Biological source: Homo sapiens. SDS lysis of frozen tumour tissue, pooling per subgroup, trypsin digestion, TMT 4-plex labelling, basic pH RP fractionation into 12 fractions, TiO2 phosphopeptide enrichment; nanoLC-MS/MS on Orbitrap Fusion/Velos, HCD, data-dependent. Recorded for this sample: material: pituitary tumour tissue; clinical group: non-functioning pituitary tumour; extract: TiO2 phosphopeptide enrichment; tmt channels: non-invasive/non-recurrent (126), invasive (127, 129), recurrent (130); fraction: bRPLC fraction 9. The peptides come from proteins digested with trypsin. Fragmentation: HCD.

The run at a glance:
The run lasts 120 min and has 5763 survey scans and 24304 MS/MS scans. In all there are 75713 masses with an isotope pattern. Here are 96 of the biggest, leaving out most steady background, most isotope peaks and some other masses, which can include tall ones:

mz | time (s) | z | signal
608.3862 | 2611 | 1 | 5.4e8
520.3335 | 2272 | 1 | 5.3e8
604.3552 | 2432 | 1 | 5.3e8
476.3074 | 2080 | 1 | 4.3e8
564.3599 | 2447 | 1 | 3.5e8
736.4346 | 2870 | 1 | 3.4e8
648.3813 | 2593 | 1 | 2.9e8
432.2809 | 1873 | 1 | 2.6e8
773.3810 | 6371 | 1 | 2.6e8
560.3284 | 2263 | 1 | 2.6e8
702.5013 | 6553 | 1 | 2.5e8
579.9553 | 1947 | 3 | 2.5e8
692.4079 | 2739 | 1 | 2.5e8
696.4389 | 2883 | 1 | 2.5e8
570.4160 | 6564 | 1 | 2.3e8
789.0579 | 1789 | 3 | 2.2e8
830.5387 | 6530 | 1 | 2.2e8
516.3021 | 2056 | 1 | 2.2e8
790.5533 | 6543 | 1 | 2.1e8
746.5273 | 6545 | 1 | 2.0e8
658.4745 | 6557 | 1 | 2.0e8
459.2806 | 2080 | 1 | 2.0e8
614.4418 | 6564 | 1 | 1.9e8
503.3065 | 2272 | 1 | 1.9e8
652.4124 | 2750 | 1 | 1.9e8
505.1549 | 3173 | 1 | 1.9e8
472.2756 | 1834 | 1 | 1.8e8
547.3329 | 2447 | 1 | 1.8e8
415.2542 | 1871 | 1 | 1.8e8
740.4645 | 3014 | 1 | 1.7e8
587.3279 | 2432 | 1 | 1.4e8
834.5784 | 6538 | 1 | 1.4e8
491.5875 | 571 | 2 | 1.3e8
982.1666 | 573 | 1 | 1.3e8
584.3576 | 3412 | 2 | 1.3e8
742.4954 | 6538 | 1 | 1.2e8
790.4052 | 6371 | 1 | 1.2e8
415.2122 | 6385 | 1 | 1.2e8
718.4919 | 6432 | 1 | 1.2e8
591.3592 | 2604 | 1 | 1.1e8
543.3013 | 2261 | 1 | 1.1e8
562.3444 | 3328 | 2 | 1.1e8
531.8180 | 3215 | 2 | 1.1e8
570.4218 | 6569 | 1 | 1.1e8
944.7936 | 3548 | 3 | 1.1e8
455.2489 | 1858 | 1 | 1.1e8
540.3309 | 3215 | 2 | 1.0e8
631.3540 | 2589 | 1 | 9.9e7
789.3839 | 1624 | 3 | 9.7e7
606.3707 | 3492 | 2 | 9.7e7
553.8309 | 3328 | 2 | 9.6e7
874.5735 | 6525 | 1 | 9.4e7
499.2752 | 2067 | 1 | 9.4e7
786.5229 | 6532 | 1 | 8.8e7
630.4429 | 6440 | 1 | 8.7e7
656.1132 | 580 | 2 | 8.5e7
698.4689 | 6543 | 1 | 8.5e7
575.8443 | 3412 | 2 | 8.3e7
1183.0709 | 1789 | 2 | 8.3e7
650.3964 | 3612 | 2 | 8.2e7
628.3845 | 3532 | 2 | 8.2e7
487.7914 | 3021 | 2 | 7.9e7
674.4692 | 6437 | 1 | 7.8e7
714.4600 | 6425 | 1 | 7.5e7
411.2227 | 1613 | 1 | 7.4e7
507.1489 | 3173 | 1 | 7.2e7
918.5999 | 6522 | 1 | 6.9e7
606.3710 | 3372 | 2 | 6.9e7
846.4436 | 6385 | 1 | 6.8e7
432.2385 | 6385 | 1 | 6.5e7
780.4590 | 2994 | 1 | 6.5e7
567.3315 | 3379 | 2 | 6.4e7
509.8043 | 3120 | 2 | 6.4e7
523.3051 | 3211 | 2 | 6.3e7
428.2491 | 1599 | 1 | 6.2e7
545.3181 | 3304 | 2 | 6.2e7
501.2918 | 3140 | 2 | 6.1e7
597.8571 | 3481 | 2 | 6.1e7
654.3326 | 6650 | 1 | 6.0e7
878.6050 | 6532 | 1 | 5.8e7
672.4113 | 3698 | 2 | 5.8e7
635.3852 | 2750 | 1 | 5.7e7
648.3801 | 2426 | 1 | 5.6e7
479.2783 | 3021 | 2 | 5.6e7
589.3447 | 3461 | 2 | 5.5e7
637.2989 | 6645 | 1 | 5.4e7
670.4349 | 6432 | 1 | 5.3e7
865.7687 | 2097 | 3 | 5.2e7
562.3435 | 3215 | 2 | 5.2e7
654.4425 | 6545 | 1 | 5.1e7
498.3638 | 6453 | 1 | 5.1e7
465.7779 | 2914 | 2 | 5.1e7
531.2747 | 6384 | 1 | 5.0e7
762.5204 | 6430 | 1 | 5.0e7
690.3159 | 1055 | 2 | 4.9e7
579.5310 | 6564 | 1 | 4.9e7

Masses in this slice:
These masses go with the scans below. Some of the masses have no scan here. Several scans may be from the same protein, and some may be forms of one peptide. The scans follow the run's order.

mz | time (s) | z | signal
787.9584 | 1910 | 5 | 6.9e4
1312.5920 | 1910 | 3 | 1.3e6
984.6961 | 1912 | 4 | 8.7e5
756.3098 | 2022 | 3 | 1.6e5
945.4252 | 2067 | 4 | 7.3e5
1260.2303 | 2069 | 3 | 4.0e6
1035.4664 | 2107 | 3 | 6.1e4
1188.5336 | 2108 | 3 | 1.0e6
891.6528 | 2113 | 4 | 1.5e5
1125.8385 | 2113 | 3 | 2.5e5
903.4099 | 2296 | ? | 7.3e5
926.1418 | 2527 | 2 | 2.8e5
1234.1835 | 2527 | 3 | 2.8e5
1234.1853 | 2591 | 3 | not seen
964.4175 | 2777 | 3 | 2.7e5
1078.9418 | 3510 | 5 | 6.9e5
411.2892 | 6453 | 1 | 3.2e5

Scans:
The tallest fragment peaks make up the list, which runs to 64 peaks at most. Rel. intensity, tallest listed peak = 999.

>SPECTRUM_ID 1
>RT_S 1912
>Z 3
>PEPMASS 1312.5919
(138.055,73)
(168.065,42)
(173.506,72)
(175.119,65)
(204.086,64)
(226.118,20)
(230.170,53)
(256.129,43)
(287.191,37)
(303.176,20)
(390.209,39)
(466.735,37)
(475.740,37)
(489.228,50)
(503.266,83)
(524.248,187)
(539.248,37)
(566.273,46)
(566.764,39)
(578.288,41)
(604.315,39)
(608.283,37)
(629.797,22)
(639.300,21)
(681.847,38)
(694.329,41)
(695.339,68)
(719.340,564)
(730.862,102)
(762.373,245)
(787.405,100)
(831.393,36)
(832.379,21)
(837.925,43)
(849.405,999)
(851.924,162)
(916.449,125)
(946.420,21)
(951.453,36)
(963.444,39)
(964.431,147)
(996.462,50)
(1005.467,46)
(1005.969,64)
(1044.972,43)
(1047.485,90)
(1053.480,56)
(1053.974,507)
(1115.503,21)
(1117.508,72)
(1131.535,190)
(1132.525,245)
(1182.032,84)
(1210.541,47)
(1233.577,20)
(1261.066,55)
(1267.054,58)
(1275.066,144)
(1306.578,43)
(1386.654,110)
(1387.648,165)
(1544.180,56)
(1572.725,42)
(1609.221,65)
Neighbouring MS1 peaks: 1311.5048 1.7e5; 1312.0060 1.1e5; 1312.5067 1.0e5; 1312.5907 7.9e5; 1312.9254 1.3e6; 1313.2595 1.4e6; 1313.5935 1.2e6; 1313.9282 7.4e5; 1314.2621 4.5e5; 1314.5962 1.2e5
Match: (tmt)-GSETDGRDQTIALEEC(cam)NQEGEPGTPAN(deam)SPSSTSQR (0.99)
From: Immunoglobulin superfamily member 1 (IGSF1, Q8N6C5)
Annotated peaks:
mz,ion
849.405,y_8
719.340,b_5
1132.525,y_11
762.373,y_7
524.248,b_8^2
1387.648,y_14
851.924,b_14^2
964.431,y_9
1275.066,b_21^2
916.449,b_15^2
730.862,b_12^2
787.405,b_13^2
1047.485,b_8
1182.032,b_19^2
503.266,b_3
1117.508,b_18^2
695.339,b_11^2
175.119,y_1
1609.221,y_30^2
1053.480,b_17^2
1544.180,b_27^2
230.170,cleaved tag
996.462,b_16^2
1210.541,b_20^2
1306.578,precursor-H2O^3
1044.972,b_17-NH3^2
256.129,internal PGT
578.288,y_5
694.329,y_14^2
604.315,b_4
390.209,y_3
566.764,y_11^2
539.248,internal PGTPAN(deam)
608.283,y_12-H2O^2
466.735,b_7^2
287.191,b_1
831.393,y_8-H2O
629.797,b_10-H2O^2
832.379,y_8-NH3
1115.503,y_11-NH3
946.420,y_9-H2O
1233.577,y_12
303.176,y_2

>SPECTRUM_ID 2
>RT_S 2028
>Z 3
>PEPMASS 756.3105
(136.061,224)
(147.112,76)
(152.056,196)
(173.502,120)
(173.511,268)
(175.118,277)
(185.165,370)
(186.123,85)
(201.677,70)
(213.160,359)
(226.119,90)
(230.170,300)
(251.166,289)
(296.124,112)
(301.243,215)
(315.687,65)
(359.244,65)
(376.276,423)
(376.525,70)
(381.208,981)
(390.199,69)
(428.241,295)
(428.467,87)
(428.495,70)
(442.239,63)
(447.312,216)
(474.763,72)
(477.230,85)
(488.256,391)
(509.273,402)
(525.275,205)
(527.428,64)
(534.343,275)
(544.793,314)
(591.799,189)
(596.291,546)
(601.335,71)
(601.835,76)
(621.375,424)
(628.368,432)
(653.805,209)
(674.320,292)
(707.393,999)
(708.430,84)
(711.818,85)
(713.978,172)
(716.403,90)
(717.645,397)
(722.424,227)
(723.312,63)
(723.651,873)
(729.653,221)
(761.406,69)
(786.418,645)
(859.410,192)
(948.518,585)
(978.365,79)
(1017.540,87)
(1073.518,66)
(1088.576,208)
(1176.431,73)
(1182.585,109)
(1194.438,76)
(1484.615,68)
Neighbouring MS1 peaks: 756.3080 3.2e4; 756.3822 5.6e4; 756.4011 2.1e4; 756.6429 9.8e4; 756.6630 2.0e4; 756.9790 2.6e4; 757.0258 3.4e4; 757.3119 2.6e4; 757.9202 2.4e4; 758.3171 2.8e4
Match: (tmt)-C(cam)SS(ph)SDDDTDVDMEGLRR (0.60); else (tmt)-C(cam)SSS(ph)DDDTDVDMEGLRR (0.30); else (tmt)-C(cam)S(ph)SSDDDTDVDMEGLRR (0.05)
Same sequence; the site is what is uncertain.
From: Pre-B-cell leukemia transcription factor-interacting protein 1 (PBXIP1, Q96AQ6)
Annotated peaks, taking the likeliest candidate:
mz,ion
381.208,y_6^2
723.651,precursor-H3PO4^3
596.291,y_10^2
488.256,y_8^2
230.170,cleaved tag
251.166,y_4^2
175.118,y_1
653.805,y_11^2
859.410,y_7-NH3
477.230,b_2
978.365,b_7-H3PO4
1194.438,b_9-H3PO4
390.199,b_1
761.406,y_6
315.687,y_5^2

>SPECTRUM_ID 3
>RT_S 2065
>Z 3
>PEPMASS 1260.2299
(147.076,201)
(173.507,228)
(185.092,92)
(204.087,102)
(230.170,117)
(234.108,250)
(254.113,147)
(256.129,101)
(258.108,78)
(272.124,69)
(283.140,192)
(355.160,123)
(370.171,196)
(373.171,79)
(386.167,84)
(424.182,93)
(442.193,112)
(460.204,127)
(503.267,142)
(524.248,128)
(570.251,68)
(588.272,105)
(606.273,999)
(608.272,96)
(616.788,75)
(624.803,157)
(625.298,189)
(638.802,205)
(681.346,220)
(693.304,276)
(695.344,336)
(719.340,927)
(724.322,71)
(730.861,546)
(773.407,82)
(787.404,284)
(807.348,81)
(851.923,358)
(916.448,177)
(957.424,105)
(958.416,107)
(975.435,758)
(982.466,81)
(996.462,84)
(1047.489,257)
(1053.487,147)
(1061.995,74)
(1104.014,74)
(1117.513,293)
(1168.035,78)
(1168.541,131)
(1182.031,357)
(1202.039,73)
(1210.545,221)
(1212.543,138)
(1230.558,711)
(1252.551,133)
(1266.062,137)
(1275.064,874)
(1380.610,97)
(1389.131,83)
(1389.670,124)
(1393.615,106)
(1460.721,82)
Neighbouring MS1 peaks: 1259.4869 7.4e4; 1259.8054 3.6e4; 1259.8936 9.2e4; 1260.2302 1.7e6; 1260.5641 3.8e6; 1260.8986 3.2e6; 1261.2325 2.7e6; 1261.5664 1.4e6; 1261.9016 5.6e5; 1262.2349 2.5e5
Relative to scan 1, the neutral mass is about 157.09 Da lighter. The peaks in common include scan 1's b_14^2, b_15^2, b_16^2, b_17^2, b_18^2, b_19^2, b_20^2 and b_21^2. Shifted by that mass: scan 1's y_9 to 807.348 (y_8 here), y_11 to 975.435 (y_10 here), y_14 to 1230.558 (y_13 here).
Match: (tmt)-GSETDGRDQTIALEEC(cam)NQEGEPGTPANSPSSTSQ (0.99)
From: Immunoglobulin superfamily member 1 (IGSF1, Q8N6C5)
Annotated peaks:
mz,ion
606.273,y_6
719.340,b_5
1275.064,b_21^2
975.435,y_10
1230.558,y_13
730.861,b_12^2
851.923,b_14^2
1182.031,b_19^2
695.344,b_11^2
1117.513,b_18^2
787.404,b_13^2
693.304,y_7
1047.489,b_8
234.108,y_2
1210.545,b_20^2
638.802,b_10^2
147.076,y_1
370.171,internal PANS
283.140,internal PAN
916.448,b_15^2
1053.487,b_17^2
254.113,internal SPS-H2O
503.267,b_3
1212.543,y_13-H2O
1266.062,b_21-H2O^2
524.248,b_8^2
460.204,internal PSSTS
1389.670,b_11
230.170,cleaved tag
958.416,y_10-NH3
1393.615,b_24-H2O^2
588.272,b_9^2
957.424,y_10-H2O
256.129,internal PGT
185.092,internal SP
386.167,internal NSPS
996.462,b_16^2
1460.721,b_12
807.348,y_8
373.171,internal PSST
258.108,internal QE
1202.039,b_20-NH3^2
272.124,internal SPS

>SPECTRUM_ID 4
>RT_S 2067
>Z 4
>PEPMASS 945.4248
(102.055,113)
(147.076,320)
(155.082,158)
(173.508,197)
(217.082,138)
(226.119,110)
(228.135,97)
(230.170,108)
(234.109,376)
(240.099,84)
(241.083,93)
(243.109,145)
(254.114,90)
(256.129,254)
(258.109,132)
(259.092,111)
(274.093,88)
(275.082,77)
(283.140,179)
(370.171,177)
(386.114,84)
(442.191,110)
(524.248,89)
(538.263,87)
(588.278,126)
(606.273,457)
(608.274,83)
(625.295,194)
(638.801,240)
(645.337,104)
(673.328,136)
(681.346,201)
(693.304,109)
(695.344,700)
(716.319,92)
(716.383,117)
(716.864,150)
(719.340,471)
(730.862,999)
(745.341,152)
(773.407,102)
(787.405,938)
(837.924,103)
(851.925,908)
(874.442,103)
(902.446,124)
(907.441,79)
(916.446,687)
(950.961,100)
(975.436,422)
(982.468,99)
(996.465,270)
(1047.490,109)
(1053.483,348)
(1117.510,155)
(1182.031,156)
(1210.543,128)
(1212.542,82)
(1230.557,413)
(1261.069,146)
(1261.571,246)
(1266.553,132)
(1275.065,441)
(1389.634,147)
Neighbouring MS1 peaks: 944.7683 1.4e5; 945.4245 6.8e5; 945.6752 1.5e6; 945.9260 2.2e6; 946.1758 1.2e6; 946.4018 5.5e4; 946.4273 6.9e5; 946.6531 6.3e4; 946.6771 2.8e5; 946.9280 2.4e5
The same neutral mass as scan 3, at another charge and at about the same time. The peaks in common include scan 3's b_20^2, b_21^2, y_1, y_2, y_6, y_7, y_10 and y_13.
Match: (tmt)-GSETDGRDQTIALEEC(cam)NQEGEPGTPANSPSSTSQ (0.99)
From: Immunoglobulin superfamily member 1 (IGSF1, Q8N6C5)
Annotated peaks:
mz,ion
730.862,b_12^2
787.405,b_13^2
851.925,b_14^2
695.344,b_11^2
916.446,b_15^2
719.340,b_5
606.273,y_6
1275.065,b_21^2
975.436,y_10
1230.557,y_13
234.109,y_2
1053.483,b_17^2
147.076,y_1
996.465,b_16^2
256.129,internal PGT
638.801,b_10^2
283.140,internal PAN
370.171,internal PANS
155.082,internal PG
1182.031,b_19^2
1117.510,b_18^2
243.109,internal NQ
217.082,y_2-NH3
258.109,internal QE
1266.553,b_21-NH3^2
1210.543,b_20^2
588.278,b_9^2
102.055,immonium E
259.092,internal EE
693.304,y_7
1047.490,b_8
230.170,cleaved tag
241.083,internal EE-H2O
524.248,b_8^2
538.263,internal PGTPAN
240.099,internal QE-H2O
1212.542,y_13-H2O
907.441,b_15-H2O^2
275.082,internal C(cam)N

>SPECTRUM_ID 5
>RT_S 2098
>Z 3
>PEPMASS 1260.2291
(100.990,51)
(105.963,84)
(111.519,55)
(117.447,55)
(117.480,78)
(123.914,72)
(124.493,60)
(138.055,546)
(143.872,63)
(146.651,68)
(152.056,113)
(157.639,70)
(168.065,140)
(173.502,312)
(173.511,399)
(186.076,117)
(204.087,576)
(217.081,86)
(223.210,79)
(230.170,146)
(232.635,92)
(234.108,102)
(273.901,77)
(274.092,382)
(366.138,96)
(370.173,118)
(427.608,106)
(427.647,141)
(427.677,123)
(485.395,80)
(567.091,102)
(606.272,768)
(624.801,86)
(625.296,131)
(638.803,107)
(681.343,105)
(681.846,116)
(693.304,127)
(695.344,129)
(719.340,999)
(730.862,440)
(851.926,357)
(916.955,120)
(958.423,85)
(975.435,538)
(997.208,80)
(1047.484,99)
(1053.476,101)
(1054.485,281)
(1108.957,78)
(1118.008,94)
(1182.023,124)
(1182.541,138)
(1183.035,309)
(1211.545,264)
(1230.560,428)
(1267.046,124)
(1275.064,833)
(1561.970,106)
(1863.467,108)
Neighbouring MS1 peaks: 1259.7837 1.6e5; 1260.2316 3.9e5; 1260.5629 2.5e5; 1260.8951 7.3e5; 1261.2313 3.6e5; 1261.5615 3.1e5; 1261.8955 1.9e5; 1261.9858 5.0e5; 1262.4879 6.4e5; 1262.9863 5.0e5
The same precursor as scan 3. Recurring here: scan 3's b_17^2, b_19^2, b_21^2, y_2, y_6, y_7, y_10 and y_13.
Match: (tmt)-GSETDGRDQTIALEEC(cam)NQEGEPGTPANSPSSTSQ (0.90)
From: Immunoglobulin superfamily member 1 (IGSF1, Q8N6C5)
Annotated peaks:
mz,ion
719.340,b_5
1275.064,b_21^2
606.272,y_6
975.435,y_10
730.862,b_12^2
1230.560,y_13
851.926,b_14^2
230.170,cleaved tag
695.344,b_11^2
693.304,y_7
1182.023,b_19^2
370.173,internal PANS
638.803,b_10^2
234.108,y_2
1053.476,b_17^2
1047.484,b_8
217.081,y_2-NH3

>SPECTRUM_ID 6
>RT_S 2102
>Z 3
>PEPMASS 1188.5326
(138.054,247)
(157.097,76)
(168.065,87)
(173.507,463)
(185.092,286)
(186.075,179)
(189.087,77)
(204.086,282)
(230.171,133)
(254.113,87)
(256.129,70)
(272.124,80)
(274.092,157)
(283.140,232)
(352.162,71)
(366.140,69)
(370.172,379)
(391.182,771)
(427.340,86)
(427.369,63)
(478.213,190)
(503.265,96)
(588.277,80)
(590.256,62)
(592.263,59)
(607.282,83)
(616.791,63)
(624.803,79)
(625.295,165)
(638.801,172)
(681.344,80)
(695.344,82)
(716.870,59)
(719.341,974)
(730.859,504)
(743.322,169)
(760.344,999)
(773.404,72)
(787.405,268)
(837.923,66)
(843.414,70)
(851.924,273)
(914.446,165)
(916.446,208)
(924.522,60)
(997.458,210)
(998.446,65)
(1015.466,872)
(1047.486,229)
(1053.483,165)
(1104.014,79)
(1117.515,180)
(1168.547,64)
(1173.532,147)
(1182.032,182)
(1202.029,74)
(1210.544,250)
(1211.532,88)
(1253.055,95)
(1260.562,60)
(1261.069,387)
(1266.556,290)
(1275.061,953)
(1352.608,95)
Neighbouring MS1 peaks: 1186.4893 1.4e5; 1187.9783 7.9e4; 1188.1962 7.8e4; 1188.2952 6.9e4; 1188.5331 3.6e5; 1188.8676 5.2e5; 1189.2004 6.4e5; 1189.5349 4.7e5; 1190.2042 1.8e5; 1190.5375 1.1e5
Relative to scan 5, this peptide measures about 215.09 Da lighter. Shared peaks include that scan's b_8, b_10^2, b_11^2, b_12^2, b_14^2, b_17^2, b_19^2 and b_21^2. Moved by the same mass: that scan's y_6 to 391.182 (y_4 here), y_7 to 478.213 (y_5 here), y_10 to 760.344 (y_8 here), y_13 to 1015.466 (y_11 here).
Match: (tmt)-GSETDGRDQTIALEEC(cam)NQEGEPGTPANSPSST (0.99)
From: Immunoglobulin superfamily member 1 (IGSF1, Q8N6C5)
Annotated peaks:
mz,ion
760.344,y_8
719.341,b_5
1275.061,b_21^2
1015.466,y_11
391.182,y_4
730.859,b_12^2
370.172,internal PANS
1266.556,b_21-NH3^2
185.092,internal SP
851.924,b_14^2
787.405,b_13^2
1210.544,b_20^2
283.140,internal PAN
1047.486,b_8
997.458,y_11-H2O
916.446,b_15^2
478.213,y_5
1182.032,b_19^2
1117.515,b_18^2
638.801,b_10^2
743.322,y_8-NH3
914.446,b_7-H2O
1053.483,b_17^2
230.171,cleaved tag
503.265,b_3
254.113,internal SPS-H2O
695.344,b_11^2
272.124,internal SPS
588.277,b_9^2
189.087,y_2-H2O
157.097,internal SP-CO
1202.029,b_20-NH3^2
256.129,internal PGT
843.414,b_14-NH3^2
998.446,y_11-NH3

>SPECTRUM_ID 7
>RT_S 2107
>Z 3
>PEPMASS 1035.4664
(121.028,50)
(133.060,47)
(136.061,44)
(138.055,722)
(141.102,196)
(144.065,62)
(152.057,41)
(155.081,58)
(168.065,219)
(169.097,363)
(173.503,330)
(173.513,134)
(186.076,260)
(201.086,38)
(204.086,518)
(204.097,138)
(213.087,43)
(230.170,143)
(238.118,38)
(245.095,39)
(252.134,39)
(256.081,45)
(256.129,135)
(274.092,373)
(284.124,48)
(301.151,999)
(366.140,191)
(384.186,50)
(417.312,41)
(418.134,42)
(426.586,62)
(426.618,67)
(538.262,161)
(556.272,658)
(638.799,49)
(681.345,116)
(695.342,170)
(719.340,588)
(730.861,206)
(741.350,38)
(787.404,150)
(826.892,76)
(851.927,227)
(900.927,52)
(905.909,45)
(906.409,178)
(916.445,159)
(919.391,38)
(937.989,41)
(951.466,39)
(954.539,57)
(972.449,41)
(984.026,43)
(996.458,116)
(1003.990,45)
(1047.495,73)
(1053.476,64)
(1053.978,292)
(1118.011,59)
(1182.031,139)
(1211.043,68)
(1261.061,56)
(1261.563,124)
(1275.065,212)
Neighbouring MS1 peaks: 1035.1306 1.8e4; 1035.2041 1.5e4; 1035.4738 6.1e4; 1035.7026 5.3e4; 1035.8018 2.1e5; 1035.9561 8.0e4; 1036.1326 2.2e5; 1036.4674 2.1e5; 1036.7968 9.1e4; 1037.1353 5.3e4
Compared with scan 6, the neutral mass is about 459.20 Da lighter. Recurring here: that scan's b_11^2, b_12^2, b_13^2, b_14^2, b_15^2, b_17^2, b_19^2 and b_21^2. Shifted by that mass: scan 6's y_8 to 301.151 (y_3 here), y_11 to 556.272 (y_6 here).
Match: (tmt)-GSETDGRDQTIALEEC(cam)NQEGEPGTPAN (0.99)
From: Immunoglobulin superfamily member 1 (IGSF1, Q8N6C5)
Annotated peaks:
mz,ion
301.151,y_3
556.272,y_6
719.340,b_5
169.097,internal PA
851.927,b_14^2
1275.065,b_21^2
730.861,b_12^2
141.102,internal PA-CO
695.342,b_11^2
538.262,y_6-H2O
916.445,b_15^2
787.404,b_13^2
230.170,cleaved tag
1182.031,b_19^2
204.097,y_2
256.129,internal PGT
996.458,b_16^2
1047.495,b_8
1053.476,b_17^2
155.081,internal PG
384.186,y_4-H2O
638.799,b_10^2
284.124,y_3-NH3
133.060,y_1
238.118,internal PGT-H2O

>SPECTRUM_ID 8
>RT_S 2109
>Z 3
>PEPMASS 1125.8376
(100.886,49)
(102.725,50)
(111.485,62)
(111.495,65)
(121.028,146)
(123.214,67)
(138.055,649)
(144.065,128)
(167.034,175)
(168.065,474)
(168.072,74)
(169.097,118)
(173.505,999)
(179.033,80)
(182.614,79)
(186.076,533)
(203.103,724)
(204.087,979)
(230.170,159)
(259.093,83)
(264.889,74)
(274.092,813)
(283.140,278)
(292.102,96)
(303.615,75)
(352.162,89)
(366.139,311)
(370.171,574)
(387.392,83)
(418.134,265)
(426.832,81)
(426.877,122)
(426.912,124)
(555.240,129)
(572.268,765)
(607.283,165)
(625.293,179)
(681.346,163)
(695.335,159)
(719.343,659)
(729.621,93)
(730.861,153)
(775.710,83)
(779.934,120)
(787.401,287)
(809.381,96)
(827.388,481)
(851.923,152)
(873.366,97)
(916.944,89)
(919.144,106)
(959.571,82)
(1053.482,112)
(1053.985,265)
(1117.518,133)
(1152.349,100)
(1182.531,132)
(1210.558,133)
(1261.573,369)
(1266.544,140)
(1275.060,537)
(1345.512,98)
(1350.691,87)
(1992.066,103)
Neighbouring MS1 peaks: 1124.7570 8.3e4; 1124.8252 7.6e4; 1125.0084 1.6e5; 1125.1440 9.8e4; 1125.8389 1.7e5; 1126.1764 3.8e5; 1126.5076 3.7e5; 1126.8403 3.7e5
Against scan 6, this peptide measures about 188.08 Da lighter. Recurring here: that scan's b_11^2, b_12^2, b_13^2, b_14^2, b_17^2, b_18^2, b_20^2 and b_21^2. Shifted by that mass: that scan's y_4 to 203.103 (y_2 here), y_8 to 572.268 (y_6 here), y_11 to 827.388 (y_9 here).
Match: (tmt)-GSETDGRDQTIALEEC(cam)NQEGEPGTPANSPS (0.90)
From: Immunoglobulin superfamily member 1 (IGSF1, Q8N6C5)
Annotated peaks:
mz,ion
572.268,y_6
203.103,y_2
719.343,b_5
370.171,internal PANS
1275.060,b_21^2
827.388,y_9
787.401,b_13^2
283.140,internal PAN
1053.985,b_17^2 isotope
695.335,b_11^2
230.170,cleaved tag
730.861,b_12^2
851.923,b_14^2
1266.544,b_21-NH3^2
1210.558,b_20^2
1117.518,b_18^2
555.240,y_6-NH3
1053.482,b_17^2
809.381,y_9-H2O

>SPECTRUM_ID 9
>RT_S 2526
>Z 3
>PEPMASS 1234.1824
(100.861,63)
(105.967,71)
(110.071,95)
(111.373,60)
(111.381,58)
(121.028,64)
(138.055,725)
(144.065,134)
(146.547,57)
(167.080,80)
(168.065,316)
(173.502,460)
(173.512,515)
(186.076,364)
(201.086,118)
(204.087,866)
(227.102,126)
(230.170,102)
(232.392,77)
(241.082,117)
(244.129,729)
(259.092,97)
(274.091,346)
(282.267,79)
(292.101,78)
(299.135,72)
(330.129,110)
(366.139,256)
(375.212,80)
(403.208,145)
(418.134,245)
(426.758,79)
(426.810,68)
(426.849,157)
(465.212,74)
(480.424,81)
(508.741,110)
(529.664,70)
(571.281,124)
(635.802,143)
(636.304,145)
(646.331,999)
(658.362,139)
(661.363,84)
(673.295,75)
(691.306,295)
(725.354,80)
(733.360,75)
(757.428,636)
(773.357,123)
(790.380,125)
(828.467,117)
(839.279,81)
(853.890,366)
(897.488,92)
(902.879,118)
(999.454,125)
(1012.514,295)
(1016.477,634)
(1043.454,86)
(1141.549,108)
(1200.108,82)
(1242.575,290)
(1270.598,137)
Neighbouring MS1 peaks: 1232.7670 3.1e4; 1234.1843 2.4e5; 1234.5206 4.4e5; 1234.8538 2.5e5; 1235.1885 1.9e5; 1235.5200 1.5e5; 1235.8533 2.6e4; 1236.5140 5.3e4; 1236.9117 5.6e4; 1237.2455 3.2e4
Match: (tmt)-LEEGVAS(ph)DEEAEEAQPGSGPS(ph)PEPEGSPPAHPQ (0.75); else (tmt)-LEEGVAS(ph)DEEAEEAQPGS(ph)GPSPEPEGSPPAHPQ (0.15)
Same sequence; the site is what is uncertain.
From: Myosin-14 (MYH14, Q7Z406)
Annotated peaks, taking the likeliest candidate:
mz,ion
646.331,y_6
244.129,y_2
757.428,b_5
1016.477,y_10
853.890,y_18-H3PO4^2
1012.514,b_8-H3PO4
1242.575,y_12
403.208,internal PPAH
658.362,b_4
1270.598,b_10-H3PO4
227.102,y_2-NH3
999.454,y_10-NH3
790.380,y_8
773.357,y_8-NH3
902.879,y_18^2
201.086,internal EA
828.467,b_6
241.082,internal EE-H2O
330.129,internal EEA
508.741,y_10^2
1141.549,b_9-H3PO4
230.170,cleaved tag
259.092,internal EE
110.071,immonium H
897.488,b_7-H3PO4
733.360,y_7
299.135,internal PGSG

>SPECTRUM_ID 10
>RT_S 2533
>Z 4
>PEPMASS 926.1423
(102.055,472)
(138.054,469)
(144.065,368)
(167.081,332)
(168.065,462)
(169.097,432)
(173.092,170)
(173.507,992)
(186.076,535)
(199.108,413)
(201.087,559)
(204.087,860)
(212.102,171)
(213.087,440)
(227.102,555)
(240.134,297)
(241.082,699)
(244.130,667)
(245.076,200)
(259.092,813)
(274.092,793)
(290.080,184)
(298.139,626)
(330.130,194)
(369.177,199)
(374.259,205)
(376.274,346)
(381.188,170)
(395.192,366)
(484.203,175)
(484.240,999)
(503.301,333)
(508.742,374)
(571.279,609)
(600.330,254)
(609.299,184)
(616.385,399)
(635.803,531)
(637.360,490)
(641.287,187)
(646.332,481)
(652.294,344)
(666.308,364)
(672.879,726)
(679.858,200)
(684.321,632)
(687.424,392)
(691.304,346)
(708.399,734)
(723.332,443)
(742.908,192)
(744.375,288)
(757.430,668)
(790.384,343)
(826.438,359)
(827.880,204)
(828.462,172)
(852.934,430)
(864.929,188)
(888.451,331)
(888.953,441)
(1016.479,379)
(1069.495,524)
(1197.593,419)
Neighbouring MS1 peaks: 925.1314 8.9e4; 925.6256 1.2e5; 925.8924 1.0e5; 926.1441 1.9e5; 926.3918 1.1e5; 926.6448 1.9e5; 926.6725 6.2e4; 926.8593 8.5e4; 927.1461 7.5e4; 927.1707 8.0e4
Match: (tmt)-LEEGVAS(ph)DEEAEEAQPGSGPS(ph)PEPEGSPPAHPQ at M+1 (0.45); else (tmt)-LEEGVAS(ph)DEEAEEAQPGS(ph)GPSPEPEGSPPAHPQ at M+1 (0.15)
Same sequence; the site is what is uncertain.
From: Myosin-14 (MYH14, Q7Z406), if the peptide is right
Annotated peaks, taking the likeliest candidate:
mz,ion
757.430,b_5
244.130,y_2
227.102,y_2-NH3
646.332,y_6
102.055,immonium E
1016.479,y_10
508.742,y_10^2
790.384,y_8
828.462,b_6
381.188,y_3

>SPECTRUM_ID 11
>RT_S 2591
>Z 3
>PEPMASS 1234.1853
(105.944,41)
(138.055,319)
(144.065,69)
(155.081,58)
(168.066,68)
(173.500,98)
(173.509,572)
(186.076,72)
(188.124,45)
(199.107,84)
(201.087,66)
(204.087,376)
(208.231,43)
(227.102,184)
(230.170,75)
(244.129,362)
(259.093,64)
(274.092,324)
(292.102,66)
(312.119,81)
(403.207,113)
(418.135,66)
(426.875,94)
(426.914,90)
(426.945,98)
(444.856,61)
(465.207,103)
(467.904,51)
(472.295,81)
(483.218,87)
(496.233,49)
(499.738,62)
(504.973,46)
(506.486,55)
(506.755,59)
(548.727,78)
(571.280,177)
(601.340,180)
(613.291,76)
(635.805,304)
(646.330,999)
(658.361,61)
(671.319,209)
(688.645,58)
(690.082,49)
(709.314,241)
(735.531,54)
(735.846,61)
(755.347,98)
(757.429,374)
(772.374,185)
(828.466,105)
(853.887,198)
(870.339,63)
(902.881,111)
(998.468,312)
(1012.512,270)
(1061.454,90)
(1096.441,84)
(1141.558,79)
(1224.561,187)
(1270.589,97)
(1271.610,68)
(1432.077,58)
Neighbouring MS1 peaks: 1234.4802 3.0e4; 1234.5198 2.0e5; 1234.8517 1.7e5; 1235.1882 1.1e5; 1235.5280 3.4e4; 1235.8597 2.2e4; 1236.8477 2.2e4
Match: (tmt)-LEEGVAS(ph)DEEAEEAQPGSGPSPEPEGS(ph)PPAHPQ (0.90)
From: Myosin-14 (MYH14, Q7Z406)
Annotated peaks:
mz,ion
646.330,y_6
757.429,b_5
244.129,y_2
998.468,y_10-H3PO4
1012.512,b_8-H3PO4
853.887,y_18-H3PO4^2
1224.561,y_12-H3PO4
772.374,y_8-H3PO4
227.102,y_2-NH3
601.340,b_3
403.207,internal PPAH
902.881,y_18^2
828.466,b_6
1270.589,b_10-H3PO4
483.218,internal PGSGPS
1096.441,y_10
472.295,b_2
1141.558,b_9-H3PO4
548.727,y_10^2
230.170,cleaved tag
201.087,internal EA
259.093,internal EE
499.738,y_10-H3PO4^2
658.361,b_4
155.081,internal PG

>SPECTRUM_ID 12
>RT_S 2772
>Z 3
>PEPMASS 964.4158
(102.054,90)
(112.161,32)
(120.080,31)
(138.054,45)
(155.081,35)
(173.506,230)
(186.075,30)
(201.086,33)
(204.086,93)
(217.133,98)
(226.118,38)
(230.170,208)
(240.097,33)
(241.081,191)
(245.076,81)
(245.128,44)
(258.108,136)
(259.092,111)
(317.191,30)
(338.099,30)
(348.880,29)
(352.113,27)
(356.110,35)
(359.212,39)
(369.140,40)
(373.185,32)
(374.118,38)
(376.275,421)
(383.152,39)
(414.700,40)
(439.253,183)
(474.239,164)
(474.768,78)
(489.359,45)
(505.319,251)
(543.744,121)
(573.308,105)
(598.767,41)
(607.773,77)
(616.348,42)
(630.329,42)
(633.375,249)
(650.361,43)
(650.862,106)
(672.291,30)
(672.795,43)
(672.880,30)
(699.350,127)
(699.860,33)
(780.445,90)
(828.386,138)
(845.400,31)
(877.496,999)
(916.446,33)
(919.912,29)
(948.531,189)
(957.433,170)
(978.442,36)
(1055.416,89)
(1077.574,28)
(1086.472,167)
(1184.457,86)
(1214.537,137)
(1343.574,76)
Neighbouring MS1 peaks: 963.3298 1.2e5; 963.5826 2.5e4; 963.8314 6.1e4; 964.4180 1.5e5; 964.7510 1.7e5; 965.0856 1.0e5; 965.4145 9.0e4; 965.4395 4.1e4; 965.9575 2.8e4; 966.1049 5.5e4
Match: (tmt)-EDVGS(ph)EEEQEEEDEAPFQEK(tmt) (0.99)
From: Nuclear ubiquitous casein and cyclin-dependent kinase substrate 1 (NUCKS1, Q9H1E3)
Annotated peaks:
mz,ion
877.496,y_5
376.275,y_1
505.319,y_2
633.375,y_3
230.170,cleaved tag
241.081,internal EE-H2O
948.531,y_6
439.253,y_5^2
957.433,b_7-H3PO4
1086.472,b_8-H3PO4
474.239,b_2
828.386,b_6-H3PO4
1214.537,b_9-H3PO4
258.108,internal EQ
699.350,b_5-H3PO4
259.092,internal EE
573.308,b_3
217.133,internal PF-CO
102.054,immonium E
780.445,y_4
1055.416,b_7
1184.457,b_8
245.076,internal ED
474.768,y_6^2
1343.574,b_10-H3PO4
245.128,internal PF
630.329,b_4
616.348,y_3-NH3
359.212,b_1
374.118,internal EED
356.110,internal EED-H2O
201.086,internal EA
240.097,internal EQ-H2O
373.185,internal PFQ
845.400,y_12-H2O^2
120.080,immonium F
317.191,y_3^2
1077.574,y_7

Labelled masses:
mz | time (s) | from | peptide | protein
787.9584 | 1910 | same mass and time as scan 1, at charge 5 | (tmt)-GSETDGRDQTIALEEC(cam)NQEGEPGTPAN(deam)SPSSTSQR | IGSF1
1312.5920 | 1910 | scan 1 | (tmt)-GSETDGRDQTIALEEC(cam)NQEGEPGTPAN(deam)SPSSTSQR | IGSF1
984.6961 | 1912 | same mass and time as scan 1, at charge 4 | (tmt)-GSETDGRDQTIALEEC(cam)NQEGEPGTPAN(deam)SPSSTSQR | IGSF1
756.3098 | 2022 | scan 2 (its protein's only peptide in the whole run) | (tmt)-C(cam)SS(ph)SDDDTDVDMEGLRR (site uncertain) | PBXIP1 (rests on one peptide)
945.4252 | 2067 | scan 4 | (tmt)-GSETDGRDQTIALEEC(cam)NQEGEPGTPANSPSSTSQ | IGSF1
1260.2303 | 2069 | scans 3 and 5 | (tmt)-GSETDGRDQTIALEEC(cam)NQEGEPGTPANSPSSTSQ | IGSF1
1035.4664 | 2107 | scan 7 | (tmt)-GSETDGRDQTIALEEC(cam)NQEGEPGTPAN | IGSF1
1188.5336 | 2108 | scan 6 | (tmt)-GSETDGRDQTIALEEC(cam)NQEGEPGTPANSPSST | IGSF1
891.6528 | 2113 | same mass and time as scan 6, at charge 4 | (tmt)-GSETDGRDQTIALEEC(cam)NQEGEPGTPANSPSST | IGSF1
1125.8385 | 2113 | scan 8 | (tmt)-GSETDGRDQTIALEEC(cam)NQEGEPGTPANSPS | IGSF1
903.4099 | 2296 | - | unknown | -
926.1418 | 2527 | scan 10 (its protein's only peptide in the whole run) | (tmt)-LEEGVAS(ph)DEEAEEAQPGSGPS(ph)PEPEGSPPAHPQ at M+1 (only a guess) | MYH14, if the peptide is right (rests on one peptide)
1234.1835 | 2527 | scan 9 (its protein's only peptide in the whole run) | (tmt)-LEEGVAS(ph)DEEAEEAQPGSGPS(ph)PEPEGSPPAHPQ (site uncertain) | MYH14 (rests on one peptide)
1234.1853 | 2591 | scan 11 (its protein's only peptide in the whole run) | (tmt)-LEEGVAS(ph)DEEAEEAQPGSGPSPEPEGS(ph)PPAHPQ | MYH14 (rests on one peptide)
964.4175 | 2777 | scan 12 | (tmt)-EDVGS(ph)EEEQEEEDEAPFQEK(tmt) | NUCKS1
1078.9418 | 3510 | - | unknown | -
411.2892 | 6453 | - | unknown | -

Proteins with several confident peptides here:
- Scans 1, 3, 4, 5, 6, 7 and 8: 5 peptides of Immunoglobulin superfamily member 1 (IGSF1, Q8N6C5). These scans cover residues 1293-1327 of its 1336 residues.